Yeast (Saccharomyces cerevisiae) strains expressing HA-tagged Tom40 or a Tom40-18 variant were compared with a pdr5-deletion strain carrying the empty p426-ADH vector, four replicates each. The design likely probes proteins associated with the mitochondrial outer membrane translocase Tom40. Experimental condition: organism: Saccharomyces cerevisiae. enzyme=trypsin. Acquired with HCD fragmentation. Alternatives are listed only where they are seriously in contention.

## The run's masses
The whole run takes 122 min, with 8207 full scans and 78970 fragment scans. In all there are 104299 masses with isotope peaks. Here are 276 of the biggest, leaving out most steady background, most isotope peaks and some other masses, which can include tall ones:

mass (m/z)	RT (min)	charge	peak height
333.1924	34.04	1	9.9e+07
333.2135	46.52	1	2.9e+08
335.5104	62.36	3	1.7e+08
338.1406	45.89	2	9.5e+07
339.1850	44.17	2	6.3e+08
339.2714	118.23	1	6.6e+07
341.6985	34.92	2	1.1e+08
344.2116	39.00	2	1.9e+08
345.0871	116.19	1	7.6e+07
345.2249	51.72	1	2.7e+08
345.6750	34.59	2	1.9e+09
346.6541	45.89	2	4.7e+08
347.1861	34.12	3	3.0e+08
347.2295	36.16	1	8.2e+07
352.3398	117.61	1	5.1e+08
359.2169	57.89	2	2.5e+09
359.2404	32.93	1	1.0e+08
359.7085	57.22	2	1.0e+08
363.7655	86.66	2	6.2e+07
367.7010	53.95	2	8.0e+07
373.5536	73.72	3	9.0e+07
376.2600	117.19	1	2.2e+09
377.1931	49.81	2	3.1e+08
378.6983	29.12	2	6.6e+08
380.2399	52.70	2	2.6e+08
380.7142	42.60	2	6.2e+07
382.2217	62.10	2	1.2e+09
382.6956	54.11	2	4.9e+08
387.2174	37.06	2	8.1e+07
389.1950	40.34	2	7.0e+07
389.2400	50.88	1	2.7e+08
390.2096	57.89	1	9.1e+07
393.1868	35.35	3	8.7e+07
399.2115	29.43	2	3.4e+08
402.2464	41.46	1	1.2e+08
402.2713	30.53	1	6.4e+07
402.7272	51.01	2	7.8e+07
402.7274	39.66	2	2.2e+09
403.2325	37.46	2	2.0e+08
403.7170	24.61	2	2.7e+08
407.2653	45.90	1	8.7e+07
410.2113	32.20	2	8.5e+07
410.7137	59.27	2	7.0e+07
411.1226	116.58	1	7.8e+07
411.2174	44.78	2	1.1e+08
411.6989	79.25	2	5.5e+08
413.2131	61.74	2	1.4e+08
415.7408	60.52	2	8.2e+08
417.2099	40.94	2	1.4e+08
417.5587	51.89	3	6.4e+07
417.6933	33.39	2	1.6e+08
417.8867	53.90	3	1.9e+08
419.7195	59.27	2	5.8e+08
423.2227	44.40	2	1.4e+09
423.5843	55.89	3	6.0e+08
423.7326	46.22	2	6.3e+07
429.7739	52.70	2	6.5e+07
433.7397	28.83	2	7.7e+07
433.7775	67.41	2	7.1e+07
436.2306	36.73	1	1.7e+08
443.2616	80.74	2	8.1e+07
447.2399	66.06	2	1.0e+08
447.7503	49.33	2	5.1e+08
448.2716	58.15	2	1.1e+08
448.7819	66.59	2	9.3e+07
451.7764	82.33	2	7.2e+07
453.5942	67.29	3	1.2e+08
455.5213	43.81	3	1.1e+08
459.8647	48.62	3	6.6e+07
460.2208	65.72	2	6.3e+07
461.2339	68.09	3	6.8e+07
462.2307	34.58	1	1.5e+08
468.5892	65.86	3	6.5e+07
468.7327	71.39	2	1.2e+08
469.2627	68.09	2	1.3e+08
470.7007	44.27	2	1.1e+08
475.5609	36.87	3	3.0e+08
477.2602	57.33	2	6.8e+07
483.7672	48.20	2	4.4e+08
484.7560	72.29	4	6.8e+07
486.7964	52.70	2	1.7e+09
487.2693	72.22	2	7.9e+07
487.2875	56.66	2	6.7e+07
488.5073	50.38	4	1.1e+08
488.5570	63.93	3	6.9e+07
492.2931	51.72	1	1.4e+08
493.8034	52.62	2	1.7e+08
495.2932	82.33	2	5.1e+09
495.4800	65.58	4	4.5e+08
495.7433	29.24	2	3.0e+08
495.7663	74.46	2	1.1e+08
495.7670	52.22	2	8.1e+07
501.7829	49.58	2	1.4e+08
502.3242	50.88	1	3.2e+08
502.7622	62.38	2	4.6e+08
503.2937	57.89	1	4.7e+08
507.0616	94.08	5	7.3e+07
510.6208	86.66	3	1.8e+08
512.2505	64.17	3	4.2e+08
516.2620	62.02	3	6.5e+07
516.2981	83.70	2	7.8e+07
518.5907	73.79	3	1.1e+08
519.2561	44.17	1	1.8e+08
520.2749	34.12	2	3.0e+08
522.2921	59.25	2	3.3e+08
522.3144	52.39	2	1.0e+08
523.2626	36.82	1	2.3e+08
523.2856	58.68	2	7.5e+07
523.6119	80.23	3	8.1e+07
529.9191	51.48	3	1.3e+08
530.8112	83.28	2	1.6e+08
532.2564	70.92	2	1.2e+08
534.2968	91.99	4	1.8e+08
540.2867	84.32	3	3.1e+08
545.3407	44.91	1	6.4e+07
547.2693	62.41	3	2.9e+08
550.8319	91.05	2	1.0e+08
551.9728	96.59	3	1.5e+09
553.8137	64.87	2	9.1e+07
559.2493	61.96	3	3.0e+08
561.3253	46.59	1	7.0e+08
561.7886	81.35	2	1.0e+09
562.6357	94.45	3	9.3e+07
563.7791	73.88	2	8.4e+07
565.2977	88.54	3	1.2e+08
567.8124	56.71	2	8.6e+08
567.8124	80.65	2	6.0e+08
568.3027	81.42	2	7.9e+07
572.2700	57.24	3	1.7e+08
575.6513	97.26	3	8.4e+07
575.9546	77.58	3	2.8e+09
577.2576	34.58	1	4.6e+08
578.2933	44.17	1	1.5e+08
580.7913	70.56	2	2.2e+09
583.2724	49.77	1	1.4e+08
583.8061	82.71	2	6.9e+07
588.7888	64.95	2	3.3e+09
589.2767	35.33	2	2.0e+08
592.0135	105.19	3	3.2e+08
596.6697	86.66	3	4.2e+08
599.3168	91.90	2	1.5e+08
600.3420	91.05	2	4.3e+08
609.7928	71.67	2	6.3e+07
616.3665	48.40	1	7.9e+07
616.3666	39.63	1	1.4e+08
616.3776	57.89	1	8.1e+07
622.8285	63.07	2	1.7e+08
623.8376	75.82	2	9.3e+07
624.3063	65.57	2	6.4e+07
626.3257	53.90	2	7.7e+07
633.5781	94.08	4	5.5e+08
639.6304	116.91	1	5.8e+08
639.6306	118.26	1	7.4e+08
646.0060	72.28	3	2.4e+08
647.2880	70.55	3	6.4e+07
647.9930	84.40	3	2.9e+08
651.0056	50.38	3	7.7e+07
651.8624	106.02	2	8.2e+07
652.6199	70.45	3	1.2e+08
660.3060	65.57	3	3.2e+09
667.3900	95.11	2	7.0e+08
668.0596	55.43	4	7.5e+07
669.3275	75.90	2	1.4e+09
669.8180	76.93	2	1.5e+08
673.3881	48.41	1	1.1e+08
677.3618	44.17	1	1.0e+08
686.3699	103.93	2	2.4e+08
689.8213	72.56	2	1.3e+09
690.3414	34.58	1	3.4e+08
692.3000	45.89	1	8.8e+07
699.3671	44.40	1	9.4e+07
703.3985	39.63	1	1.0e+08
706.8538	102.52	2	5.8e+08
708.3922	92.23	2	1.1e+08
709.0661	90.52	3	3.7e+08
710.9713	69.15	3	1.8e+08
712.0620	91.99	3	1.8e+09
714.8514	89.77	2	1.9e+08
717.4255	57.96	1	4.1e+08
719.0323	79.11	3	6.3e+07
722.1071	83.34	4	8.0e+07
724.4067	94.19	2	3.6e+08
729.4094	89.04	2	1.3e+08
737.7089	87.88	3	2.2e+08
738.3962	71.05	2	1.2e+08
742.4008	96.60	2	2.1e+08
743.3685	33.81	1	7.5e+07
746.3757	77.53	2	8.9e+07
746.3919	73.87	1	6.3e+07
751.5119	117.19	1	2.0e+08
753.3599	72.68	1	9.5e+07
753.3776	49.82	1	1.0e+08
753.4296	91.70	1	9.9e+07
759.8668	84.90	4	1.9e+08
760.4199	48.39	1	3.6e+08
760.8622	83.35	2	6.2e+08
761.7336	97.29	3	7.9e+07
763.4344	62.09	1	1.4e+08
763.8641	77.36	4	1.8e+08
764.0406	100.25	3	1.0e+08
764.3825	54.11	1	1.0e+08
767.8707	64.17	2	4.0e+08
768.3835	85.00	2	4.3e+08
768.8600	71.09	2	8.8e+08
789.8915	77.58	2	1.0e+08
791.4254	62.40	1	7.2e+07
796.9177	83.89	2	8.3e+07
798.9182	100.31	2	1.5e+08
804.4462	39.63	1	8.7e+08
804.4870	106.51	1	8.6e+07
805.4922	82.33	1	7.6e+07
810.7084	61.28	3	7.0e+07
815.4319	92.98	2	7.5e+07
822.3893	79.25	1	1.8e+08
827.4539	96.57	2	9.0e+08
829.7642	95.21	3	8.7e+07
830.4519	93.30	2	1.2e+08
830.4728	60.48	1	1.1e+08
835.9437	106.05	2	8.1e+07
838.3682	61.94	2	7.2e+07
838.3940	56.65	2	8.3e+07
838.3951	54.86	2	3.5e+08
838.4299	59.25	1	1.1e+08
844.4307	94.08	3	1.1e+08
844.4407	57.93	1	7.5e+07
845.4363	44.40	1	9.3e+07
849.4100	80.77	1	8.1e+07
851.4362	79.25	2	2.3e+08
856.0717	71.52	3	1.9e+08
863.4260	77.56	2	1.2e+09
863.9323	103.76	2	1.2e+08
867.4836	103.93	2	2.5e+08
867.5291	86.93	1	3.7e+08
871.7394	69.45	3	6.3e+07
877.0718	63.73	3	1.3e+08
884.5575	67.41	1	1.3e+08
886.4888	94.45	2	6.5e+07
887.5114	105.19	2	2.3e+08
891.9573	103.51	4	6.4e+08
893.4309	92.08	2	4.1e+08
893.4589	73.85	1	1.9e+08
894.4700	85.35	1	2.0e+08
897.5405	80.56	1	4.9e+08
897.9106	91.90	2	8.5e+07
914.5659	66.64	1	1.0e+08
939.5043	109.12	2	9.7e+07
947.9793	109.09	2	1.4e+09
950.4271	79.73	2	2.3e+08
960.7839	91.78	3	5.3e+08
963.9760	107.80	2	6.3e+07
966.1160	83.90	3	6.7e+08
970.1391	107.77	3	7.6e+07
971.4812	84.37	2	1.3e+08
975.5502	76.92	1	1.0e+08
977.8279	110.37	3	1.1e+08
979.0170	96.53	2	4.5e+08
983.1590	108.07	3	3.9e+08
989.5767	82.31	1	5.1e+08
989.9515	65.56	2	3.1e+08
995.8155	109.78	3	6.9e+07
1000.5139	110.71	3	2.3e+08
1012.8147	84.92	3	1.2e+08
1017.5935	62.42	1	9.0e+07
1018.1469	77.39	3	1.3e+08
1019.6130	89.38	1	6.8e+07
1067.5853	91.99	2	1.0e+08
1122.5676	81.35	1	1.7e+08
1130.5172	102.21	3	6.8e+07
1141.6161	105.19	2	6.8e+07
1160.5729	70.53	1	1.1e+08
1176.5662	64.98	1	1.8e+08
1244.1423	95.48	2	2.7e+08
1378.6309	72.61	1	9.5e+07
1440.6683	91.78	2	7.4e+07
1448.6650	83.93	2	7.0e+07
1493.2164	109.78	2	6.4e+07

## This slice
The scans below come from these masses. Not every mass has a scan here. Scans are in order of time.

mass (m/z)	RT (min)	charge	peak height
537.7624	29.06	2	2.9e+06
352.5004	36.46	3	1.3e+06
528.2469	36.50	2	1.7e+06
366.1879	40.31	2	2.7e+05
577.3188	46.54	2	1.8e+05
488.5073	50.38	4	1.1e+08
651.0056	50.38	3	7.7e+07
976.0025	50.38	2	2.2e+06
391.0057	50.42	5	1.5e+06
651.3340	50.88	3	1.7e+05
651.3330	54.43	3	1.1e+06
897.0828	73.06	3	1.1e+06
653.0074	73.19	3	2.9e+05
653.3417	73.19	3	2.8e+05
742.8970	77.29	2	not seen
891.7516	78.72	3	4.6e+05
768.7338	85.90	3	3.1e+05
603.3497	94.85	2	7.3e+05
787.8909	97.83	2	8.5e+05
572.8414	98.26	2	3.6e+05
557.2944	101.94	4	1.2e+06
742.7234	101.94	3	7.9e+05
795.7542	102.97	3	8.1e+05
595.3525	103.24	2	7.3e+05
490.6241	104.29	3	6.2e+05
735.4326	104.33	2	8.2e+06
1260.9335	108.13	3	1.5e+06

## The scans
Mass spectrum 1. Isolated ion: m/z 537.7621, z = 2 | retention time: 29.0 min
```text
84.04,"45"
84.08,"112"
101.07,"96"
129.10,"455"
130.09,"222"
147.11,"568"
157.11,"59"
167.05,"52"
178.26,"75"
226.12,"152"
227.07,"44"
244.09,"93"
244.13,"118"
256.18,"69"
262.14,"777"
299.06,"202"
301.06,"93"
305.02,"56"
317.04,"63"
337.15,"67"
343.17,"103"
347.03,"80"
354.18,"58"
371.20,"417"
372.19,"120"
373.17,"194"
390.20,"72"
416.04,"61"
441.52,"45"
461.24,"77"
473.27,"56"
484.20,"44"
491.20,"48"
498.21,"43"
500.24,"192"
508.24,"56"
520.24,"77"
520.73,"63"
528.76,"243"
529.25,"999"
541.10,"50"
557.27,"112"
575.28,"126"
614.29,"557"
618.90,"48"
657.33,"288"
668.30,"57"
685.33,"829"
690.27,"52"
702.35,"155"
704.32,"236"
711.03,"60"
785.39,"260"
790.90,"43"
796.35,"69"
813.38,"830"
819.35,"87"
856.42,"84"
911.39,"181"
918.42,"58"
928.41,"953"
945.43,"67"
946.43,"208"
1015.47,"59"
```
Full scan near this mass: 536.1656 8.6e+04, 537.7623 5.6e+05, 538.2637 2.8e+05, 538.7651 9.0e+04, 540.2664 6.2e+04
Ions assigned: {"y1": 147.11, "y2": 262.14, "y3": 390.20, "y4": 461.24, "y6": 575.28, "y7": 704.32, "y8": 819.35, "y9": 918.42, "b2": 256.18, "b3": 371.20, "b4": 500.24, "b5": 557.27, "b6": 614.29, "b7": 685.33, "b7²⁺": 343.17, "b8": 813.38, "b9": 928.41, "y1-H2O": 129.10, "y1-NH3": 130.09, "y2-H2O": 244.13, "y3-NH3": 373.17, "b3-NH3": 354.18, "b7-NH3": 668.30, "b8-NH3": 796.35, "b9-NH3": 911.39, "a7": 657.33, "a8": 785.39, "p-H2O²⁺": 528.76, "p-NH3²⁺": 529.25, "internal-QD": 244.09, "imm E-H2O": 84.04, "imm K-NH3": 84.08, "imm Q": 101.07}
Ranked matches:
1. RVDEGGAQDK (confidence 99%)

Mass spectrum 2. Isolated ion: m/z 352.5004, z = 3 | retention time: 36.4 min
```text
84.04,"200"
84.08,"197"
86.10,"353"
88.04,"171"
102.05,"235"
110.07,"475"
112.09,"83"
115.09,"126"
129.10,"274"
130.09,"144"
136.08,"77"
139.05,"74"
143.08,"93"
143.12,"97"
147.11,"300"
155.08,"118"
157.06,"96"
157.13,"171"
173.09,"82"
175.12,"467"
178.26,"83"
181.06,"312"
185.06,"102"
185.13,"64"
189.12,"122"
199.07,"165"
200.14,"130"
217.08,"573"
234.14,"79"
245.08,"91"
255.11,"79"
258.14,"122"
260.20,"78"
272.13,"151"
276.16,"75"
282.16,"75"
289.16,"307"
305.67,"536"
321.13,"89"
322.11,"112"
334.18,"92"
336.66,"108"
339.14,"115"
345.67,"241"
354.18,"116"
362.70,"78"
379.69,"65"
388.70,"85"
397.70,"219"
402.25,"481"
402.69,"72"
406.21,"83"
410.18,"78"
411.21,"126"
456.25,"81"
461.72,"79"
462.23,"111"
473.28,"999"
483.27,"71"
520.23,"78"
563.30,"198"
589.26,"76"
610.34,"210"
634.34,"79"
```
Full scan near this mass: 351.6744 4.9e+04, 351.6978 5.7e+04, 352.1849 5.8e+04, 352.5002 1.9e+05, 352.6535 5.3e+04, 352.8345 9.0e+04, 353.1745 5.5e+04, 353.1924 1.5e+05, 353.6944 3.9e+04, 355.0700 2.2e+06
Ions assigned: {"y1": 175.12, "y2": 289.16, "y3": 402.25, "y4": 473.28, "y5": 610.34, "y5²⁺": 305.67, "y6²⁺": 362.70, "y7²⁺": 406.21, "b2": 245.08, "y2-NH3": 272.13, "y4-NH3": 456.25, "y6-NH3²⁺": 354.18, "y7-NH3²⁺": 397.70, "y8-H2O²⁺": 461.72, "a1": 88.04, "a2": 217.08, "internal-AI-CO": 157.13, "internal-AI": 185.13, "internal-SNH-H2O": 321.13, "internal-SNH": 339.14, "internal-SNHA": 410.18, "imm E-H2O": 84.04, "imm L/I": 86.10, "imm E": 102.05, "imm H": 110.07, "imm R-NH3": 112.09}
Ranked matches:
1. DESNHAINR (confidence 99%)

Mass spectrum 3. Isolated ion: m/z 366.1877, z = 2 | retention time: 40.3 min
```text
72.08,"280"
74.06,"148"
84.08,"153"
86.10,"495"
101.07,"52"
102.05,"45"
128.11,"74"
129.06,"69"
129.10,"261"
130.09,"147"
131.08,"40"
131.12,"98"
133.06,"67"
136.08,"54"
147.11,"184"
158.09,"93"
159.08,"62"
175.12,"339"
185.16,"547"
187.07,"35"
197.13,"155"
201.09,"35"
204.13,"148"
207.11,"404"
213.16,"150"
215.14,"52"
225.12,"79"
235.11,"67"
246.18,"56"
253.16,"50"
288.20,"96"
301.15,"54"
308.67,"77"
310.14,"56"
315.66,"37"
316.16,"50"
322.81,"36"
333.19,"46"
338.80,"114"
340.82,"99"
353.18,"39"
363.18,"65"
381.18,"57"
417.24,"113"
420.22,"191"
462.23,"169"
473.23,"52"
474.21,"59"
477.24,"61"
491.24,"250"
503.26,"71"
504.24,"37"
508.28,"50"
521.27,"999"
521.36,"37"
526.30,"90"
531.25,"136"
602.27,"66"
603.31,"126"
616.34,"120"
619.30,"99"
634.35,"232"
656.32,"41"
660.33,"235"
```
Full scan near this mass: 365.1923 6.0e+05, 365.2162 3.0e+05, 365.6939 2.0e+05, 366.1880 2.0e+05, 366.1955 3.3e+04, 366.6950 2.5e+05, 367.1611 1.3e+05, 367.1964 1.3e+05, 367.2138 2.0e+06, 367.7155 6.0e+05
Ions assigned: {"y1": 175.12, "y2": 288.20, "y3": 417.24, "y5": 603.31, "y6": 660.33, "b2": 129.06, "a2": 101.07, "a3": 158.09, "imm L/I": 86.10, "imm E": 102.05}
Ranked matches:
1. AGGEEIR (confidence 70%)

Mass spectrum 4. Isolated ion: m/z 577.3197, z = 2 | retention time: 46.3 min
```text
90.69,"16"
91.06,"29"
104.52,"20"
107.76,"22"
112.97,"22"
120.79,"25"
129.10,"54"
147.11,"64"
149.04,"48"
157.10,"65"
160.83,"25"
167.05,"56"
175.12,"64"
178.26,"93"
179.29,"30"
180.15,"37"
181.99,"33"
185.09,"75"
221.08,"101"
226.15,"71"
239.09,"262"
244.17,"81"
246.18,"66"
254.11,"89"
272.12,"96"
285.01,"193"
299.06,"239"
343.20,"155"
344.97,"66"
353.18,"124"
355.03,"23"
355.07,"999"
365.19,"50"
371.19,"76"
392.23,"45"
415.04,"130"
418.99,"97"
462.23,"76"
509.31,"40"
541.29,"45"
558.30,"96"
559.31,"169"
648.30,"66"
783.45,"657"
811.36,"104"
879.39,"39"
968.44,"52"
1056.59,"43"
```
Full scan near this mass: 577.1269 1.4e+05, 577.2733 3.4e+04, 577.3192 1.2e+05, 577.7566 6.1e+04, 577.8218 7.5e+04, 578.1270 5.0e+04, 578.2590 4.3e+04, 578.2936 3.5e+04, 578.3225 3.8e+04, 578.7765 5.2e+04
Ions assigned: {"y1": 175.12, "y5": 558.30, "y7": 783.45, "y7²⁺": 392.23, "y10": 1056.59, "b2": 185.09, "b3": 272.12, "b4": 371.19, "b3-H2O": 254.11, "b4-H2O": 353.18, "a2": 157.10, "a4": 343.20}
Ranked matches:
1. PSSVPKPSQAR (confidence 99%)

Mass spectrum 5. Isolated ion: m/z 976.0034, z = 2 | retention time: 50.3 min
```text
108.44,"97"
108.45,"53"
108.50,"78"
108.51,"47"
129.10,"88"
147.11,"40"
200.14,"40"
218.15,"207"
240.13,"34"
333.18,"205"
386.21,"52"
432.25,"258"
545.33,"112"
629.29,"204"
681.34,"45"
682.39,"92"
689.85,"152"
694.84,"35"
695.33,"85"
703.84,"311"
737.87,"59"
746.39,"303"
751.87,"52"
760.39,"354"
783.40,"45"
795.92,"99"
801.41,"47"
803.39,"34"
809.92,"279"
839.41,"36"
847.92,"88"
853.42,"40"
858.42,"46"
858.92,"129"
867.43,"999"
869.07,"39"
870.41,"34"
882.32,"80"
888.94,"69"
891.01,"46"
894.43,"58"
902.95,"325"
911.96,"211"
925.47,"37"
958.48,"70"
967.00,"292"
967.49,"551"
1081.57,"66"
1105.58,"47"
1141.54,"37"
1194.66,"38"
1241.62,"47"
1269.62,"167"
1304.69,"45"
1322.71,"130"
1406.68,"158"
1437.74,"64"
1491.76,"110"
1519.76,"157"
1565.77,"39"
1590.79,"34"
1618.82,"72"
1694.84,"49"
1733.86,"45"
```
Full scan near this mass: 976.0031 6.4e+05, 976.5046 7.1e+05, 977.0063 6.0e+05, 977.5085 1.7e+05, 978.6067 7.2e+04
Ions assigned: {"y1": 147.11, "y2": 218.15, "y3": 333.18, "y4": 432.25, "y5": 545.33, "y6": 682.39, "y8": 925.47, "y9": 1081.57, "y10": 1194.66, "y11": 1322.71, "y12": 1437.74, "y13²⁺": 783.40, "y14": 1694.84, "y14²⁺": 847.92, "y15²⁺": 911.96, "b3": 386.21, "b5": 629.29, "b10": 1269.62, "b11": 1406.68, "b11²⁺": 703.84, "b12": 1519.76, "b12²⁺": 760.39, "b13": 1618.82, "b13²⁺": 809.92, "b14": 1733.86, "b14²⁺": 867.43, "b15²⁺": 902.95, "y1-H2O": 129.10, "y2-H2O": 200.14, "y11-H2O": 1304.69, "y14-NH3²⁺": 839.41, "b2-NH3": 240.13, "b11-H2O²⁺": 694.84, "b11-NH3²⁺": 695.33, "b12-NH3²⁺": 751.87, "b13-NH3²⁺": 801.41, "b14-H2O²⁺": 858.42, "b14-NH3²⁺": 858.92, "b15-NH3²⁺": 894.43, "a10": 1241.62, "a12": 1491.76, "p-H2O²⁺": 967.00, "p-NH3²⁺": 967.49}
Ranked matches:
1. KQEQDQIRNEHIVDAK (confidence 99%)

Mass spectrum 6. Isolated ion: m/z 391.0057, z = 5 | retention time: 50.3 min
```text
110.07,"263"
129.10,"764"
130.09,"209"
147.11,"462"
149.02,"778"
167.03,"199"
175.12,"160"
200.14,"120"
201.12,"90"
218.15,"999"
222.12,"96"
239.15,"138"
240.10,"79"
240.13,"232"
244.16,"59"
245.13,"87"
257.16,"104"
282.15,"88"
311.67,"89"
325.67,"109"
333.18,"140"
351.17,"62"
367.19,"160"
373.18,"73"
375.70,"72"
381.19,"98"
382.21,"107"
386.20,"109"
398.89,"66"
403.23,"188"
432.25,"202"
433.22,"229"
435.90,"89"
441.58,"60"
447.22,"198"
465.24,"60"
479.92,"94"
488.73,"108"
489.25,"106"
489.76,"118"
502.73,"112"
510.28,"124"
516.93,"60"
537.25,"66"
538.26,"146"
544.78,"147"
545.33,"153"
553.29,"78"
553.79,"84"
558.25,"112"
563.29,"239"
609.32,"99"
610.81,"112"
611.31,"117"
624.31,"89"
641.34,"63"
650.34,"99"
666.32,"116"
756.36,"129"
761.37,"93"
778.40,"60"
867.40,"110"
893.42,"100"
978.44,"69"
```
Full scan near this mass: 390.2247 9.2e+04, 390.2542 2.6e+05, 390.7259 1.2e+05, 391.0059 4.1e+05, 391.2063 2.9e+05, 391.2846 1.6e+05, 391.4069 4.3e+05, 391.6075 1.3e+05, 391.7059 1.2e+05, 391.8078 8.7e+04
Same neutral mass as scan 5, at another charge and at about the same time. Recurring here: that scan's b3, y1, y2, y3, y4 and y5.
Ions assigned: {"y1": 147.11, "y2": 218.15, "y3": 333.18, "y4": 432.25, "y5": 545.33, "y10³⁺": 398.89, "y11³⁺": 441.58, "y12³⁺": 479.92, "b2": 257.16, "b3": 386.20, "y1-H2O": 129.10, "y1-NH3": 130.09, "y2-H2O": 200.14, "y2-NH3": 201.12, "b2-H2O": 239.15, "b2-NH3": 240.13, "internal-HIVD": 465.24, "internal-RNEH": 537.25, "imm H": 110.07}
Ranked matches:
1. KQEQDQIRNEHIVDAK (confidence 99%)

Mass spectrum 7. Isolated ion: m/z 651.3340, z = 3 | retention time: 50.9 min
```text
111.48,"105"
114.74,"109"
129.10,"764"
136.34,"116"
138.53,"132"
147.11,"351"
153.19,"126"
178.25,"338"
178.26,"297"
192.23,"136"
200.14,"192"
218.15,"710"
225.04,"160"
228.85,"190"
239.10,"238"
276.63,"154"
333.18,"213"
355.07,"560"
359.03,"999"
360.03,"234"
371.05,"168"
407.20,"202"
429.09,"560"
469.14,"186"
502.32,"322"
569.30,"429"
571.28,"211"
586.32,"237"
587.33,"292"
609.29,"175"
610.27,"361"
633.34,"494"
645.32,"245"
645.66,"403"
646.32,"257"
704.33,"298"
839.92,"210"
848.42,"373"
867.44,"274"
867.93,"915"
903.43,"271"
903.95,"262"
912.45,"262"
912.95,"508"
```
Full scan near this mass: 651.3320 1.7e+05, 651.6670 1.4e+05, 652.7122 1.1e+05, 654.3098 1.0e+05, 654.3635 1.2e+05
Compared with scan 5, the neutral mass is about 0.99 Da heavier. Recurring here: scan 5's y1, y2 and y3. Shifted by that mass, divided by the ion's charge: that scan's b11²⁺ to 704.33, b14²⁺ to 867.93, b15²⁺ to 903.43, y14²⁺ to 848.42, y15²⁺ to 912.45.
Ions assigned: {"y1": 147.11, "y2": 218.15, "y3": 333.18, "y14²⁺": 848.42, "y15²⁺": 912.45, "b9²⁺": 571.28, "b11²⁺": 704.33, "b14²⁺": 867.93, "b15²⁺": 903.43, "y1-H2O": 129.10, "y2-H2O": 200.14, "y14-NH3²⁺": 839.92, "y15-NH3²⁺": 903.95, "p-H2O³⁺": 645.32, "p-NH3³⁺": 645.66, "y15²⁺+i": 912.95}
Ranked matches:
1. KQEQDQIRN(deam)EHIVDAK (confidence 75%)
2. KQEQDQ(deam)IRNEHIVDAK (confidence 5%)
Positional isomers that this scan does not fully resolve.

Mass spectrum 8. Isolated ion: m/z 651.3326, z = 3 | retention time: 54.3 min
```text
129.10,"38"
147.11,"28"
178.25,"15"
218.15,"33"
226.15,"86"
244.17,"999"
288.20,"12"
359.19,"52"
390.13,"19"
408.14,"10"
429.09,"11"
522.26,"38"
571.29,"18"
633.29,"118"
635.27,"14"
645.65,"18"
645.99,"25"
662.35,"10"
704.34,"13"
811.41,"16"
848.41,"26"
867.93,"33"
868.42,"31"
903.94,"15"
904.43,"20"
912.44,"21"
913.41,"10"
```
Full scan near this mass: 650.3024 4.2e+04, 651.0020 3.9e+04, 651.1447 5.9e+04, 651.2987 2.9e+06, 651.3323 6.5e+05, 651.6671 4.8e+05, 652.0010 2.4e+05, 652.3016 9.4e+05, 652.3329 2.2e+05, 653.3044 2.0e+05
Compared with scan 5, this peptide measures about 0.98 Da heavier. Shared peaks include that scan's y1 and y2. Shifted by that mass, divided by the ion's charge: that scan's b11²⁺ to 704.34, b14²⁺ to 867.93, y14²⁺ to 848.41, y15²⁺ to 912.44.
Ions assigned: {"y1": 147.11, "y2": 218.15, "y11²⁺": 662.35, "y14²⁺": 848.41, "y15²⁺": 912.44, "b9²⁺": 571.29, "b11²⁺": 704.34, "b14²⁺": 867.93, "y1-H2O": 129.10, "y15-NH3²⁺": 903.94, "p-NH3³⁺": 645.65, "p-NH3³⁺+i": 645.99}
Ranked matches:
1. KQEQDQIRN(deam)EHIVDAK (confidence 75%)
2. KQEQDQ(deam)IRNEHIVDAK (confidence 10%)
Positional isomers that this scan does not fully resolve.

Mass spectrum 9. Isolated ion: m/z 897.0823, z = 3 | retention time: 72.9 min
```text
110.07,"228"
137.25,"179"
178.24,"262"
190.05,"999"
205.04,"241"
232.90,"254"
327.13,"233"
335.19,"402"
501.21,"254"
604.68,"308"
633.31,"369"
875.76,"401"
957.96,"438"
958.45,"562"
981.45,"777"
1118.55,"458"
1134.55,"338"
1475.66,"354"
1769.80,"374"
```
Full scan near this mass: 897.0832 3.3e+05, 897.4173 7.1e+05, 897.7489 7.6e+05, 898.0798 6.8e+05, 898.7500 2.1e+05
Ions assigned: {"y3": 335.19, "y10": 981.45, "y12²⁺": 633.31, "y18²⁺": 957.96, "b1": 190.05, "imm H": 110.07}
Ranked matches:
1. [+42.0106]-M[+15.9949]ESQQLSQHSPIFHGSAC[+71.0371]ASVTSK (confidence 60%)

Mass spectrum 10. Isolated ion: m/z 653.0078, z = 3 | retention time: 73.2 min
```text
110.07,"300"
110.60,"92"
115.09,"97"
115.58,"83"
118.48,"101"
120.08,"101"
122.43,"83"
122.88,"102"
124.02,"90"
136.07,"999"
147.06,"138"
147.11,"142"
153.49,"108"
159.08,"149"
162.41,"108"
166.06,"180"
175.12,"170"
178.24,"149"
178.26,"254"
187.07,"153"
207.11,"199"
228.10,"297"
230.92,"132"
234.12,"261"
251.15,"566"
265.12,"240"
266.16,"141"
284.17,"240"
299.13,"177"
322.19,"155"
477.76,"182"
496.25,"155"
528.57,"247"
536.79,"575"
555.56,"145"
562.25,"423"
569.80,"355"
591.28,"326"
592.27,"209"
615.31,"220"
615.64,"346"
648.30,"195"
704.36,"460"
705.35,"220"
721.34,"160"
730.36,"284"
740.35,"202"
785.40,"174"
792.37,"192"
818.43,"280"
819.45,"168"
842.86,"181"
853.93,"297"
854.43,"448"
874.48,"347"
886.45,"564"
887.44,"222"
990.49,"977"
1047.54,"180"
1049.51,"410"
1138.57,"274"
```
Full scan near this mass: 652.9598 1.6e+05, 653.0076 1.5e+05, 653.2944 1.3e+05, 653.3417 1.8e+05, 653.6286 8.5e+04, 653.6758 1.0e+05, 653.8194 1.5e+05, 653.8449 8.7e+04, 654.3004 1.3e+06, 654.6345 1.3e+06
Ions assigned: {"y1": 175.12, "y6": 704.36, "y8²⁺": 477.76, "y10": 1138.57, "y10²⁺": 569.80, "y15²⁺": 818.43, "y16²⁺": 853.93, "b2": 251.15, "b3": 322.19, "b8": 819.45, "b6-H2O": 591.28, "b16-H2O²⁺": 854.43, "imm H": 110.07}
Ranked matches:
1. LHAAESPLPSHLINC[+71.0371]AGR (confidence 90%)

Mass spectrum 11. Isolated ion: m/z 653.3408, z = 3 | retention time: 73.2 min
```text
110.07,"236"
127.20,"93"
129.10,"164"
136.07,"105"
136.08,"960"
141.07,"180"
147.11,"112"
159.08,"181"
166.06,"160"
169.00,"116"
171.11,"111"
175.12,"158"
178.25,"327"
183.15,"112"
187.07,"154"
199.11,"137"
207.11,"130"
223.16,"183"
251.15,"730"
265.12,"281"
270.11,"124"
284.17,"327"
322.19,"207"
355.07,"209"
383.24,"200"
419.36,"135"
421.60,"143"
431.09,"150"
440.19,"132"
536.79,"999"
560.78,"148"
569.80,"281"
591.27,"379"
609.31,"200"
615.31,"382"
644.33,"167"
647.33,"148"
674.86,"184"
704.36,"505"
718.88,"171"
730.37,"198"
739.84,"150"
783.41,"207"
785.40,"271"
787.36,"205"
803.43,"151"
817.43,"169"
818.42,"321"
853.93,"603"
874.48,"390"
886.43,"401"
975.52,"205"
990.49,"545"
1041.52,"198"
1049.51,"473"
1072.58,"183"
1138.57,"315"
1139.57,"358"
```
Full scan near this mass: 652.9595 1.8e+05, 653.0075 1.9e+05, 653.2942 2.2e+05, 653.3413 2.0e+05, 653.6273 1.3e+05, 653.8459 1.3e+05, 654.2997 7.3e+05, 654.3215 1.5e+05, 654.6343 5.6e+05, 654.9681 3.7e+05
Ions assigned: {"y1": 175.12, "y5": 591.27, "y6": 704.36, "y7": 817.43, "y9": 1041.52, "y10": 1138.57, "y10²⁺": 569.80, "y12²⁺": 674.86, "y15²⁺": 818.42, "y16²⁺": 853.93, "y17³⁺": 615.31, "b2": 251.15, "b3": 322.19, "b6": 609.31, "y10-H2O²⁺": 560.78, "a2": 223.16, "p-NH3³⁺": 647.33, "imm H": 110.07, "y10+i": 1139.57}
Ranked matches:
1. LHAAESPLPSHLINC[+71.0371]AGR picked at isotope +1 (confidence 90%)

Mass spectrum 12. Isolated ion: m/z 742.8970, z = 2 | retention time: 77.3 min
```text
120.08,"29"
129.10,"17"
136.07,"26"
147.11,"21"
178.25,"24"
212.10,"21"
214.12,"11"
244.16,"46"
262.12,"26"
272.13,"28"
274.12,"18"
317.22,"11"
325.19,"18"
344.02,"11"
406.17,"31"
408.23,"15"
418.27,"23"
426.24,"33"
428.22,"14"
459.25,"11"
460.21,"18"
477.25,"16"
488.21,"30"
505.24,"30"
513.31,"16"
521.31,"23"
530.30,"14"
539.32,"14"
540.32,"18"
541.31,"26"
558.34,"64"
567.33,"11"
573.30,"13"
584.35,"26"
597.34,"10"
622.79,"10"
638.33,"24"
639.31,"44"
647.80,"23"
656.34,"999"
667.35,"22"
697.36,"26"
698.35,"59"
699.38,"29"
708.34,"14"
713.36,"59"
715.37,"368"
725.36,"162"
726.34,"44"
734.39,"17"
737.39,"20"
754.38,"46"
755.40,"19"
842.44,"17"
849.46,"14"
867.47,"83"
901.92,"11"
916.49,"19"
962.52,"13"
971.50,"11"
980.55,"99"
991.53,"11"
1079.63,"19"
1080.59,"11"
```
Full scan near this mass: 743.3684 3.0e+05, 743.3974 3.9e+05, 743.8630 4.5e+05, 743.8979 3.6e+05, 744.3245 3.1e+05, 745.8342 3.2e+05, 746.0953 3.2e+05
Ions assigned: {"y1": 147.11, "y2": 244.16, "y4": 459.25, "y5": 530.30, "y6": 667.35, "y7": 754.38, "y8": 867.47, "y9": 980.55, "y10": 1079.63, "y10²⁺": 540.32, "y11²⁺": 597.34, "b4": 406.17, "b5": 505.24, "y1-H2O": 129.10, "y8-H2O": 849.46, "b3-H2O": 274.12, "b5-NH3": 488.21, "a5": 477.25, "p-NH3²⁺": 734.39, "imm F": 120.08}
Ranked matches:
1. GSFNVILSHANTPK (confidence 99%)

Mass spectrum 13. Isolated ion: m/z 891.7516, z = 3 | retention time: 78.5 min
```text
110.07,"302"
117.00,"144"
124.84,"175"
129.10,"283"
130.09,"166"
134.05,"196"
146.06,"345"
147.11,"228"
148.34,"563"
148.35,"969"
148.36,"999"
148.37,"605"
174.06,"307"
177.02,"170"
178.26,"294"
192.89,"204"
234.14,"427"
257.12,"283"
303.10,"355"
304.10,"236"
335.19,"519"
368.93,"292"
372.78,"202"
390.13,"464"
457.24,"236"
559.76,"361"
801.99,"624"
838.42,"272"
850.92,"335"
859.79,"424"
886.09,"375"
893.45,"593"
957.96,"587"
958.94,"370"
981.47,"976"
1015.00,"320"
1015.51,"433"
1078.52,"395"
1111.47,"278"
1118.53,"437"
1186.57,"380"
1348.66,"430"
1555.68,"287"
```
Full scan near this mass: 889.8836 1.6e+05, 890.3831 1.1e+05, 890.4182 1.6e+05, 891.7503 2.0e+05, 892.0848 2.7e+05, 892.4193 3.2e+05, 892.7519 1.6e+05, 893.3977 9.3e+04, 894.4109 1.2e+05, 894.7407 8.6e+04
Ions assigned: {"y1": 147.11, "y2": 234.14, "y3": 335.19, "y10": 981.47, "y11": 1118.53, "y11²⁺": 559.76, "y18²⁺": 957.96, "y20²⁺": 1078.52, "b1": 174.06, "b2": 303.10, "b3": 390.13, "b9": 1111.47, "y1-H2O": 129.10, "y1-NH3": 130.09, "a1": 146.06, "p-NH3³⁺": 886.09, "imm H": 110.07}
Ranked matches:
1. [+42.0106]-MESQQLSQHSPIFHGSAC[+71.0371]ASVTSK (confidence 90%)

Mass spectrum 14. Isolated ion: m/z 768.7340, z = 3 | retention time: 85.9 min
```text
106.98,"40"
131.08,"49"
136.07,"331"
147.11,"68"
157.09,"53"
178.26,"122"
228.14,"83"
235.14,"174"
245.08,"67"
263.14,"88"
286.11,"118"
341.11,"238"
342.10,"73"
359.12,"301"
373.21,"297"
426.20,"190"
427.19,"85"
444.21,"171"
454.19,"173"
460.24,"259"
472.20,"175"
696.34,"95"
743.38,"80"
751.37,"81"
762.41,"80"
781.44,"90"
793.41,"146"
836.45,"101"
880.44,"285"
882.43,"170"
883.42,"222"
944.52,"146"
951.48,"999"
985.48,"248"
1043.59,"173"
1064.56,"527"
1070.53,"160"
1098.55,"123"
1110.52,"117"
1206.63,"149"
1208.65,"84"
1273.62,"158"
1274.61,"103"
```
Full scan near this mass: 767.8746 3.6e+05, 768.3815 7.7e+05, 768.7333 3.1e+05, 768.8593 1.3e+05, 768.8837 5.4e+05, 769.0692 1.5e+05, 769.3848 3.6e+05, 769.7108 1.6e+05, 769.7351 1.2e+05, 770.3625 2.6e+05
Ions assigned: {"y1": 147.11, "y6": 781.44, "y7": 944.52, "y8": 1043.59, "y9": 1206.63, "b9": 985.48, "b10": 1098.55, "y16-H2O²⁺": 951.48, "b18-H2O²⁺": 1070.53, "internal-YVY": 426.20, "imm Y": 136.07}
Ranked matches:
1. LRDEVSGNNLYVYYIETKK (confidence 90%)
Apparently also in the isolation window: EDNLIASGYLSPEK [z=2] - b2 245.08, b3 359.12, y3 373.21, y4 460.24, b4 472.20, y7 793.41, y10 1064.56

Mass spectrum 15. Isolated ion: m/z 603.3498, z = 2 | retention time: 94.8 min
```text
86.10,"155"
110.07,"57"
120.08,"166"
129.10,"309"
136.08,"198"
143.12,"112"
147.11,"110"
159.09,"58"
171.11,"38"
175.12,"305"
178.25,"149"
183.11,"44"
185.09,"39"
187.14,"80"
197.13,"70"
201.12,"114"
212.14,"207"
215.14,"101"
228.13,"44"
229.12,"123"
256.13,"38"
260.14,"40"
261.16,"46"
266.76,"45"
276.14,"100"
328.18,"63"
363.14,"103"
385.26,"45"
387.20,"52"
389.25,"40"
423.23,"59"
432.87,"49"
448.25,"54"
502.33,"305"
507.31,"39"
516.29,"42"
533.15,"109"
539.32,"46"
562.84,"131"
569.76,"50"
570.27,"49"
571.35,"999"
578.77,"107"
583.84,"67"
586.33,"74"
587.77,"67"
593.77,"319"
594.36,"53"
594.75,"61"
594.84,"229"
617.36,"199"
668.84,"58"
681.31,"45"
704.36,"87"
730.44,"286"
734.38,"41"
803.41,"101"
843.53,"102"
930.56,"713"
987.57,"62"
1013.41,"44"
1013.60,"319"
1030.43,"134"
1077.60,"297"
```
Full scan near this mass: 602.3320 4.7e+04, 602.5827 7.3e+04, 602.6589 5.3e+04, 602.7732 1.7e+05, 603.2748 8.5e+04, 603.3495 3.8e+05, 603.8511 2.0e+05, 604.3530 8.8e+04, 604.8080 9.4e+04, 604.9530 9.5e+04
Ions assigned: {"y1": 175.12, "y3": 389.25, "y4": 502.33, "y5": 617.36, "y6": 730.44, "y7": 843.53, "y8": 930.56, "y9": 1077.60, "b2": 276.14, "b6": 704.36, "y9-CH4SO": 1013.60, "b2-CH4SO": 212.14, "p-CH4SO²⁺": 571.35, "p-NH3²⁺": 594.84, "imm L/I": 86.10}
Ranked matches:
1. KM(ox)SLIDLLTR (confidence 99%)

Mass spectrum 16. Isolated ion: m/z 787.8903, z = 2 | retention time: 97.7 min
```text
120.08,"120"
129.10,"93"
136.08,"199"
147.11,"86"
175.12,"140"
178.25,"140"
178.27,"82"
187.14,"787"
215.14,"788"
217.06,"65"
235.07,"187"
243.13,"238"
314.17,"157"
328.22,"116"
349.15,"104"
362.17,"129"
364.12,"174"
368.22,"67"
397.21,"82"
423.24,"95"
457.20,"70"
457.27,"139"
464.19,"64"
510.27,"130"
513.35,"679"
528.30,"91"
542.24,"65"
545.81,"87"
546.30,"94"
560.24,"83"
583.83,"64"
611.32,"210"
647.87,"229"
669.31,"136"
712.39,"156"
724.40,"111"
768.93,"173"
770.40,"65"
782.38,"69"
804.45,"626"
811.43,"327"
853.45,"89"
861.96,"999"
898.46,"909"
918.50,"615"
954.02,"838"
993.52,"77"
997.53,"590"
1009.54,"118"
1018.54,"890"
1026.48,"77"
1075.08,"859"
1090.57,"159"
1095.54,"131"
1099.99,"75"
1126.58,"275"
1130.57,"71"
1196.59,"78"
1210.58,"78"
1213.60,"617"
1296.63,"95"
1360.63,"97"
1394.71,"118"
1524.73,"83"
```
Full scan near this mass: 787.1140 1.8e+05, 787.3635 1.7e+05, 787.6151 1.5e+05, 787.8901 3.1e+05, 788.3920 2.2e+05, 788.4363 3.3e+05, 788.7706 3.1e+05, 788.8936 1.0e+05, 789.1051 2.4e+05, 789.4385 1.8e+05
Ions assigned: {"y1": 175.12, "y3": 423.24, "y4": 510.27, "y5": 611.32, "y6": 724.40, "y7": 811.43, "y8": 898.46, "y9": 997.53, "y10": 1126.58, "y11": 1213.60, "y12": 1360.63, "b2": 215.14, "b3": 362.17, "y11-NH3": 1196.59, "b5-H2O": 560.24, "a2": 187.14, "internal-M(ox)SE": 364.12, "imm F": 120.08}
Ranked matches:
1. TLM(ox)SEVSSLTSFTR (confidence 99%)

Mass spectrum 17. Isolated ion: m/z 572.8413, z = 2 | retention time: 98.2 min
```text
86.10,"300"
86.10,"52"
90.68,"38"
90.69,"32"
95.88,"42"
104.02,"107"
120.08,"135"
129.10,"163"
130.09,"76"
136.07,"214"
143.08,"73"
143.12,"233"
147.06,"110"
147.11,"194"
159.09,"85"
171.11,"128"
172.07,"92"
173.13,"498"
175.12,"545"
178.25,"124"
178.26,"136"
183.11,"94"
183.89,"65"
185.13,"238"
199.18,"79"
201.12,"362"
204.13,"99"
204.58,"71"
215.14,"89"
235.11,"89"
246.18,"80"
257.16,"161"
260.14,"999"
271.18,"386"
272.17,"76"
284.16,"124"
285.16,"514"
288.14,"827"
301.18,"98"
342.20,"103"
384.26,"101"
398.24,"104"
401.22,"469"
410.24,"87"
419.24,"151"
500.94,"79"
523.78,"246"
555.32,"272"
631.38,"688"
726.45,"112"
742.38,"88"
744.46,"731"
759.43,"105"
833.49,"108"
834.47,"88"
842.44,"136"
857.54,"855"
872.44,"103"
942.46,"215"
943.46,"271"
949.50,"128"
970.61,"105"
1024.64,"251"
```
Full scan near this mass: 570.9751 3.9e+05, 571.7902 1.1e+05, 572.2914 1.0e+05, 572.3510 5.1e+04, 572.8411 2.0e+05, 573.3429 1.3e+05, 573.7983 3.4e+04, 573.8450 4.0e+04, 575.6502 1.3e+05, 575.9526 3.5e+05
Ions assigned: {"y1": 147.11, "y2": 204.13, "y7": 631.38, "y8": 744.46, "y9": 857.54, "b2": 288.14, "b3": 401.22, "y1-H2O": 129.10, "y1-NH3": 130.09, "y8-H2O": 726.45, "a1": 147.06, "a2": 260.14, "internal-LG-CO": 143.12, "internal-LG": 171.11, "internal-SI-CO": 173.13, "internal-SI-H2O": 183.11, "internal-SI": 201.12, "imm L/I": 86.10}
Ranked matches:
1. C[+71.0371]LILGLGSIGK (confidence 90%)

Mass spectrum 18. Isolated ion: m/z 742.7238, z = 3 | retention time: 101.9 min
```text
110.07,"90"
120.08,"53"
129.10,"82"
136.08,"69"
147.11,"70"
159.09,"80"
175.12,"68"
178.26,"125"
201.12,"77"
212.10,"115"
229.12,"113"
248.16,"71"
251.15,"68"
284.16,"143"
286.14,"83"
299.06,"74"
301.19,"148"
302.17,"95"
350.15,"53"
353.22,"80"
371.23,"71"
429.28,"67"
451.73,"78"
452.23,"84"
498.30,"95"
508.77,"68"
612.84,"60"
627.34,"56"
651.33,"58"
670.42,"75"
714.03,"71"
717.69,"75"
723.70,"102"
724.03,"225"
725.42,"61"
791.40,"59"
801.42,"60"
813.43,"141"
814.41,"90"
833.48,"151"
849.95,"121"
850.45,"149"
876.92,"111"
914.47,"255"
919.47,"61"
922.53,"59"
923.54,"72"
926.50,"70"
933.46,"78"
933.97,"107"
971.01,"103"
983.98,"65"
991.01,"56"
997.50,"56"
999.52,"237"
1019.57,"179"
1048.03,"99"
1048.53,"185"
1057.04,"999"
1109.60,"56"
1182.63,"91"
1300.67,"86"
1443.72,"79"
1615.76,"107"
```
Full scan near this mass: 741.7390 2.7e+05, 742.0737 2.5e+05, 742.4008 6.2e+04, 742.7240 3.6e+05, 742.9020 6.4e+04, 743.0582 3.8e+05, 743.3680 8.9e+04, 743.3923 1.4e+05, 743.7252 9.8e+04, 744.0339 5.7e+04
Ions assigned: {"y1": 147.11, "y2": 248.16, "y4": 498.30, "y6": 813.43, "y7": 926.50, "y11": 1443.72, "y13²⁺": 849.95, "y14²⁺": 914.47, "y15²⁺": 971.01, "y16²⁺": 999.52, "y17²⁺": 1057.04, "b2": 229.12, "b3": 286.14, "b15²⁺": 933.46, "y1-H2O": 129.10, "y16-NH3²⁺": 991.01, "y17-H2O²⁺": 1048.03, "y17-NH3²⁺": 1048.53, "b13-H2O²⁺": 791.40, "a2": 201.12, "internal-HL": 251.15, "imm H": 110.07, "imm Y": 136.08, "imm W": 159.09, "y13²⁺+i": 850.45, "b15²⁺+i": 933.97}
Ranked matches:
1. IN(deam)GIEVRPYEQIWEHLTK (confidence 99%)

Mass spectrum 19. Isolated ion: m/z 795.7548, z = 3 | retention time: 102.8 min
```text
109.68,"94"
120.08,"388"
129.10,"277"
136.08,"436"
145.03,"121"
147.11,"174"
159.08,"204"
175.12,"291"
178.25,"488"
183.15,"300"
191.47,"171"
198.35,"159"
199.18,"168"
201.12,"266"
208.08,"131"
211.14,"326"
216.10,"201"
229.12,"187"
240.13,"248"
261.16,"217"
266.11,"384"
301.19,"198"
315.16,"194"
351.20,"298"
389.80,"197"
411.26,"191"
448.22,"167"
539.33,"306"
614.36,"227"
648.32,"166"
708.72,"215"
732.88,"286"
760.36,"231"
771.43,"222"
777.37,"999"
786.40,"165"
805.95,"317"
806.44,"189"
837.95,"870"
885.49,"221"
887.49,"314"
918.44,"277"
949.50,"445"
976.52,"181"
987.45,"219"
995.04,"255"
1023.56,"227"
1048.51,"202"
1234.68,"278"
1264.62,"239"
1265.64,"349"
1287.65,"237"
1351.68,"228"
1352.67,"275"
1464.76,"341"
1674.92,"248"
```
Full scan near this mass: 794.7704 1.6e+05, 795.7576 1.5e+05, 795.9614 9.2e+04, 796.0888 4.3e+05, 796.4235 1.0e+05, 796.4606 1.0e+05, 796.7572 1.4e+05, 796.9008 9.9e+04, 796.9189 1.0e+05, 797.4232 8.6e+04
Ions assigned: {"y1": 175.12, "y7": 949.50, "y10": 1264.62, "y11": 1351.68, "y12": 1464.76, "y12²⁺": 732.88, "y14²⁺": 837.95, "y15²⁺": 887.49, "y17²⁺": 995.04, "y4-NH3²⁺": 261.16, "y7-CH4SO": 885.49, "y14-CH4SO²⁺": 805.95, "b3-H2O": 266.11, "a2": 159.08, "internal-PILS": 411.26, "imm Y": 136.08}
Ranked matches:
1. EGPLSQVPILSSEVYM(ox)THIIR (confidence 90%)

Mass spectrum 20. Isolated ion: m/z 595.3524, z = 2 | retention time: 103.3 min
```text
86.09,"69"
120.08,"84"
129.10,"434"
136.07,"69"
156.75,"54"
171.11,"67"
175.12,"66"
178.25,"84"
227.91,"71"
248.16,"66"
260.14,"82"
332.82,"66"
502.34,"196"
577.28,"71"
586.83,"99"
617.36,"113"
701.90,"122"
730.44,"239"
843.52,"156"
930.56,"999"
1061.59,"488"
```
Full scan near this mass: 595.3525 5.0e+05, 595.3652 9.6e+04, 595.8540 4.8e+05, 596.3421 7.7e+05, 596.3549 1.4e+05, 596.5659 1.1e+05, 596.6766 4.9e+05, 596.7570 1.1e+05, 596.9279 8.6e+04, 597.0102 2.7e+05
Compared with scan 15, this peptide measures about 15.99 Da lighter. Shared peaks include that scan's y1, y4, y5, y6, y7 and y8. Moved by the same mass: that scan's b2 to 260.14, y9 to 1061.59.
Ions assigned: {"y1": 175.12, "y4": 502.34, "y5": 617.36, "y6": 730.44, "y7": 843.52, "y8": 930.56, "y9": 1061.59, "b2": 260.14, "p-NH3²⁺": 586.83, "imm L/I": 86.09}
Ranked matches:
1. KMSLIDLLTR (confidence 99%)

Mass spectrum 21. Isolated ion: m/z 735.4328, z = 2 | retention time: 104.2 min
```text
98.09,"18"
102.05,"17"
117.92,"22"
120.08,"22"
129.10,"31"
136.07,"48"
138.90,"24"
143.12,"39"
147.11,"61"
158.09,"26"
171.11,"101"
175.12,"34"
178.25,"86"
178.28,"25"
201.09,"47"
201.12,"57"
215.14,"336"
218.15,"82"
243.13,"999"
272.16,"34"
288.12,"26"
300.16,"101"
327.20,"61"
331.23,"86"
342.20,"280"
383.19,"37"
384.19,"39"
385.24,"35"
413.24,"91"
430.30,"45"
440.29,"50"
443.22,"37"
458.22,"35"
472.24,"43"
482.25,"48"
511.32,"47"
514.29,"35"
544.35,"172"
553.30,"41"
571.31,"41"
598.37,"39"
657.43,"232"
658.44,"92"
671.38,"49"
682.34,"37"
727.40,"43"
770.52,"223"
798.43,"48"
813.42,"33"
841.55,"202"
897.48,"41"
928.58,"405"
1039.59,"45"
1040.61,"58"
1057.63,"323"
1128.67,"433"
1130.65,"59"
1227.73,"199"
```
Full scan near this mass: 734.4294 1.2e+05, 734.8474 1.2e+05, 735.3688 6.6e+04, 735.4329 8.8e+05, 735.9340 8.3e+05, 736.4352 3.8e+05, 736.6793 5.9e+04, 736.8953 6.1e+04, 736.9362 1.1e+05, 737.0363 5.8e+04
Ions assigned: {"y1": 147.11, "y2": 218.15, "y3": 331.23, "y4": 430.30, "y5": 544.35, "y6": 657.43, "y7": 770.52, "y8": 841.55, "y9": 928.58, "y10": 1057.63, "y11": 1128.67, "y12": 1227.73, "b2": 243.13, "b3": 342.20, "b4": 413.24, "y1-H2O": 129.10, "y2-NH3": 201.12, "y10-NH3": 1040.61, "b7-H2O": 682.34, "a2": 215.14, "a4": 385.24, "internal-VA": 171.11, "internal-AE": 201.09, "internal-AES": 288.12, "internal-EVA": 300.16, "internal-INV": 327.20, "internal-IINV": 440.29, "imm E": 102.05}
Ranked matches:
1. LEVAESAIINVLAK (confidence 99%)

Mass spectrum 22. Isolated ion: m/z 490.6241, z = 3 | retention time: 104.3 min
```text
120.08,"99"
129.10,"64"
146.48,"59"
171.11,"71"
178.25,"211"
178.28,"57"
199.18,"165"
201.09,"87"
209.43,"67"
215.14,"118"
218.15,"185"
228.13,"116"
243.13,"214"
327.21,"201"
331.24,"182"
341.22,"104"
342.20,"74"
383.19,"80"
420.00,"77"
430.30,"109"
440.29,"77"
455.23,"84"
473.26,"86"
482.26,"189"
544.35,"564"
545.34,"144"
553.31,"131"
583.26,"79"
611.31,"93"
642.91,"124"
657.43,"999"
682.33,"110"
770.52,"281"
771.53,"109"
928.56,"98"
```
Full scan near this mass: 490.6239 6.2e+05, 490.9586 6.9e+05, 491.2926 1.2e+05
The same neutral mass as scan 21, in a different charge state and at about the same time. Recurring here: scan 21's b2, b3, y2, y3, y4, y5, y6 and y7.
Ions assigned: {"y2": 218.15, "y3": 331.24, "y4": 430.30, "y5": 544.35, "y6": 657.43, "y7": 770.52, "b2": 243.13, "b3": 342.20, "b6-H2O": 611.31, "a2": 215.14, "internal-AE": 201.09, "internal-INV": 327.21, "internal-IIN": 341.22, "internal-IINV": 440.29}
Ranked matches:
1. LEVAESAIINVLAK (confidence 99%)

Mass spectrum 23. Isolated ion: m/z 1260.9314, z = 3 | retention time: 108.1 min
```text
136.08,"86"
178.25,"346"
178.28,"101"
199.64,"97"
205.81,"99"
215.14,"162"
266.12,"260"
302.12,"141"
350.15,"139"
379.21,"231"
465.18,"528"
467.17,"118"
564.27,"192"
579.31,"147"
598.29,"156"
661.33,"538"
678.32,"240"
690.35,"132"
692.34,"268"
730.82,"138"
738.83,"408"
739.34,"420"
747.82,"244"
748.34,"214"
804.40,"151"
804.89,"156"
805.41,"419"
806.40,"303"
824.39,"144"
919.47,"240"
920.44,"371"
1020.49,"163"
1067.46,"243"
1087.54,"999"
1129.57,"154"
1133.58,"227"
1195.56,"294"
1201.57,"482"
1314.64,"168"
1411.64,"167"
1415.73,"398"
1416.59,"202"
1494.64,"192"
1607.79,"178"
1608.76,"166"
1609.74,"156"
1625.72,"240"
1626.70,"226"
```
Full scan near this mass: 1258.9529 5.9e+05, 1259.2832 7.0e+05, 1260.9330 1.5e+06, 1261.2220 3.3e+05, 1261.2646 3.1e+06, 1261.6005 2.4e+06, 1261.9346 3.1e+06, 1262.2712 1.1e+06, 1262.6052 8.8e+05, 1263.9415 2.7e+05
Ions assigned: {"y5": 661.33, "y9": 1087.54, "y10": 1201.57, "y12": 1415.73, "y26²⁺": 1608.76, "b6": 678.32, "b10": 1195.56, "b10²⁺": 598.29, "b12": 1411.64, "b14": 1625.72, "b13-H2O": 1494.64, "b13-NH3²⁺": 748.34, "internal-IHQ": 379.21, "internal-YWD": 465.18, "internal-PESIHQ": 692.34, "imm Y": 136.08}
Ranked matches:
1. DPQSHLNQFQDTTIYWDYLTLNPESIHQITY (confidence 90%)

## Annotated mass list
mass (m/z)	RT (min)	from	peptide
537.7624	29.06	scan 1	RVDEGGAQDK
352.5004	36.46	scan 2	DESNHAINR
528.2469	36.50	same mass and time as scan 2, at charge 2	DESNHAINR
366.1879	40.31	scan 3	AGGEEIR (uncertain)
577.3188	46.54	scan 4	PSSVPKPSQAR
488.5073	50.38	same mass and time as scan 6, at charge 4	KQEQDQIRNEHIVDAK
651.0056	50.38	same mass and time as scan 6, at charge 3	KQEQDQIRNEHIVDAK
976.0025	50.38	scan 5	KQEQDQIRNEHIVDAK
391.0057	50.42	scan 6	KQEQDQIRNEHIVDAK
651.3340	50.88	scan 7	KQEQDQIRN(deam)EHIVDAK (site uncertain)
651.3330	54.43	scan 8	KQEQDQIRN(deam)EHIVDAK (site uncertain)
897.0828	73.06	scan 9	[+42.0106]-M[+15.9949]ESQQLSQHSPIFHGSAC[+71.0371]ASVTSK (uncertain)
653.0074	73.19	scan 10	LHAAESPLPSHLINC[+71.0371]AGR
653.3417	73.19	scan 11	LHAAESPLPSHLINC[+71.0371]AGR picked at isotope +1
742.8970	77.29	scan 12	GSFNVILSHANTPK
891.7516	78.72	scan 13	[+42.0106]-MESQQLSQHSPIFHGSAC[+71.0371]ASVTSK
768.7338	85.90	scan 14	LRDEVSGNNLYVYYIETKK
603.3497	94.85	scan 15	KM(ox)SLIDLLTR
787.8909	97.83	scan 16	TLM(ox)SEVSSLTSFTR
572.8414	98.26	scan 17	C[+71.0371]LILGLGSIGK
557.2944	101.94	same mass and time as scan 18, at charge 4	IN(deam)GIEVRPYEQIWEHLTK
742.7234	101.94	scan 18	IN(deam)GIEVRPYEQIWEHLTK
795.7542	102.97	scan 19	EGPLSQVPILSSEVYM(ox)THIIR
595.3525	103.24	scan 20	KMSLIDLLTR
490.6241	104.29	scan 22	LEVAESAIINVLAK
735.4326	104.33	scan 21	LEVAESAIINVLAK
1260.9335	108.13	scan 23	DPQSHLNQFQDTTIYWDYLTLNPESIHQITY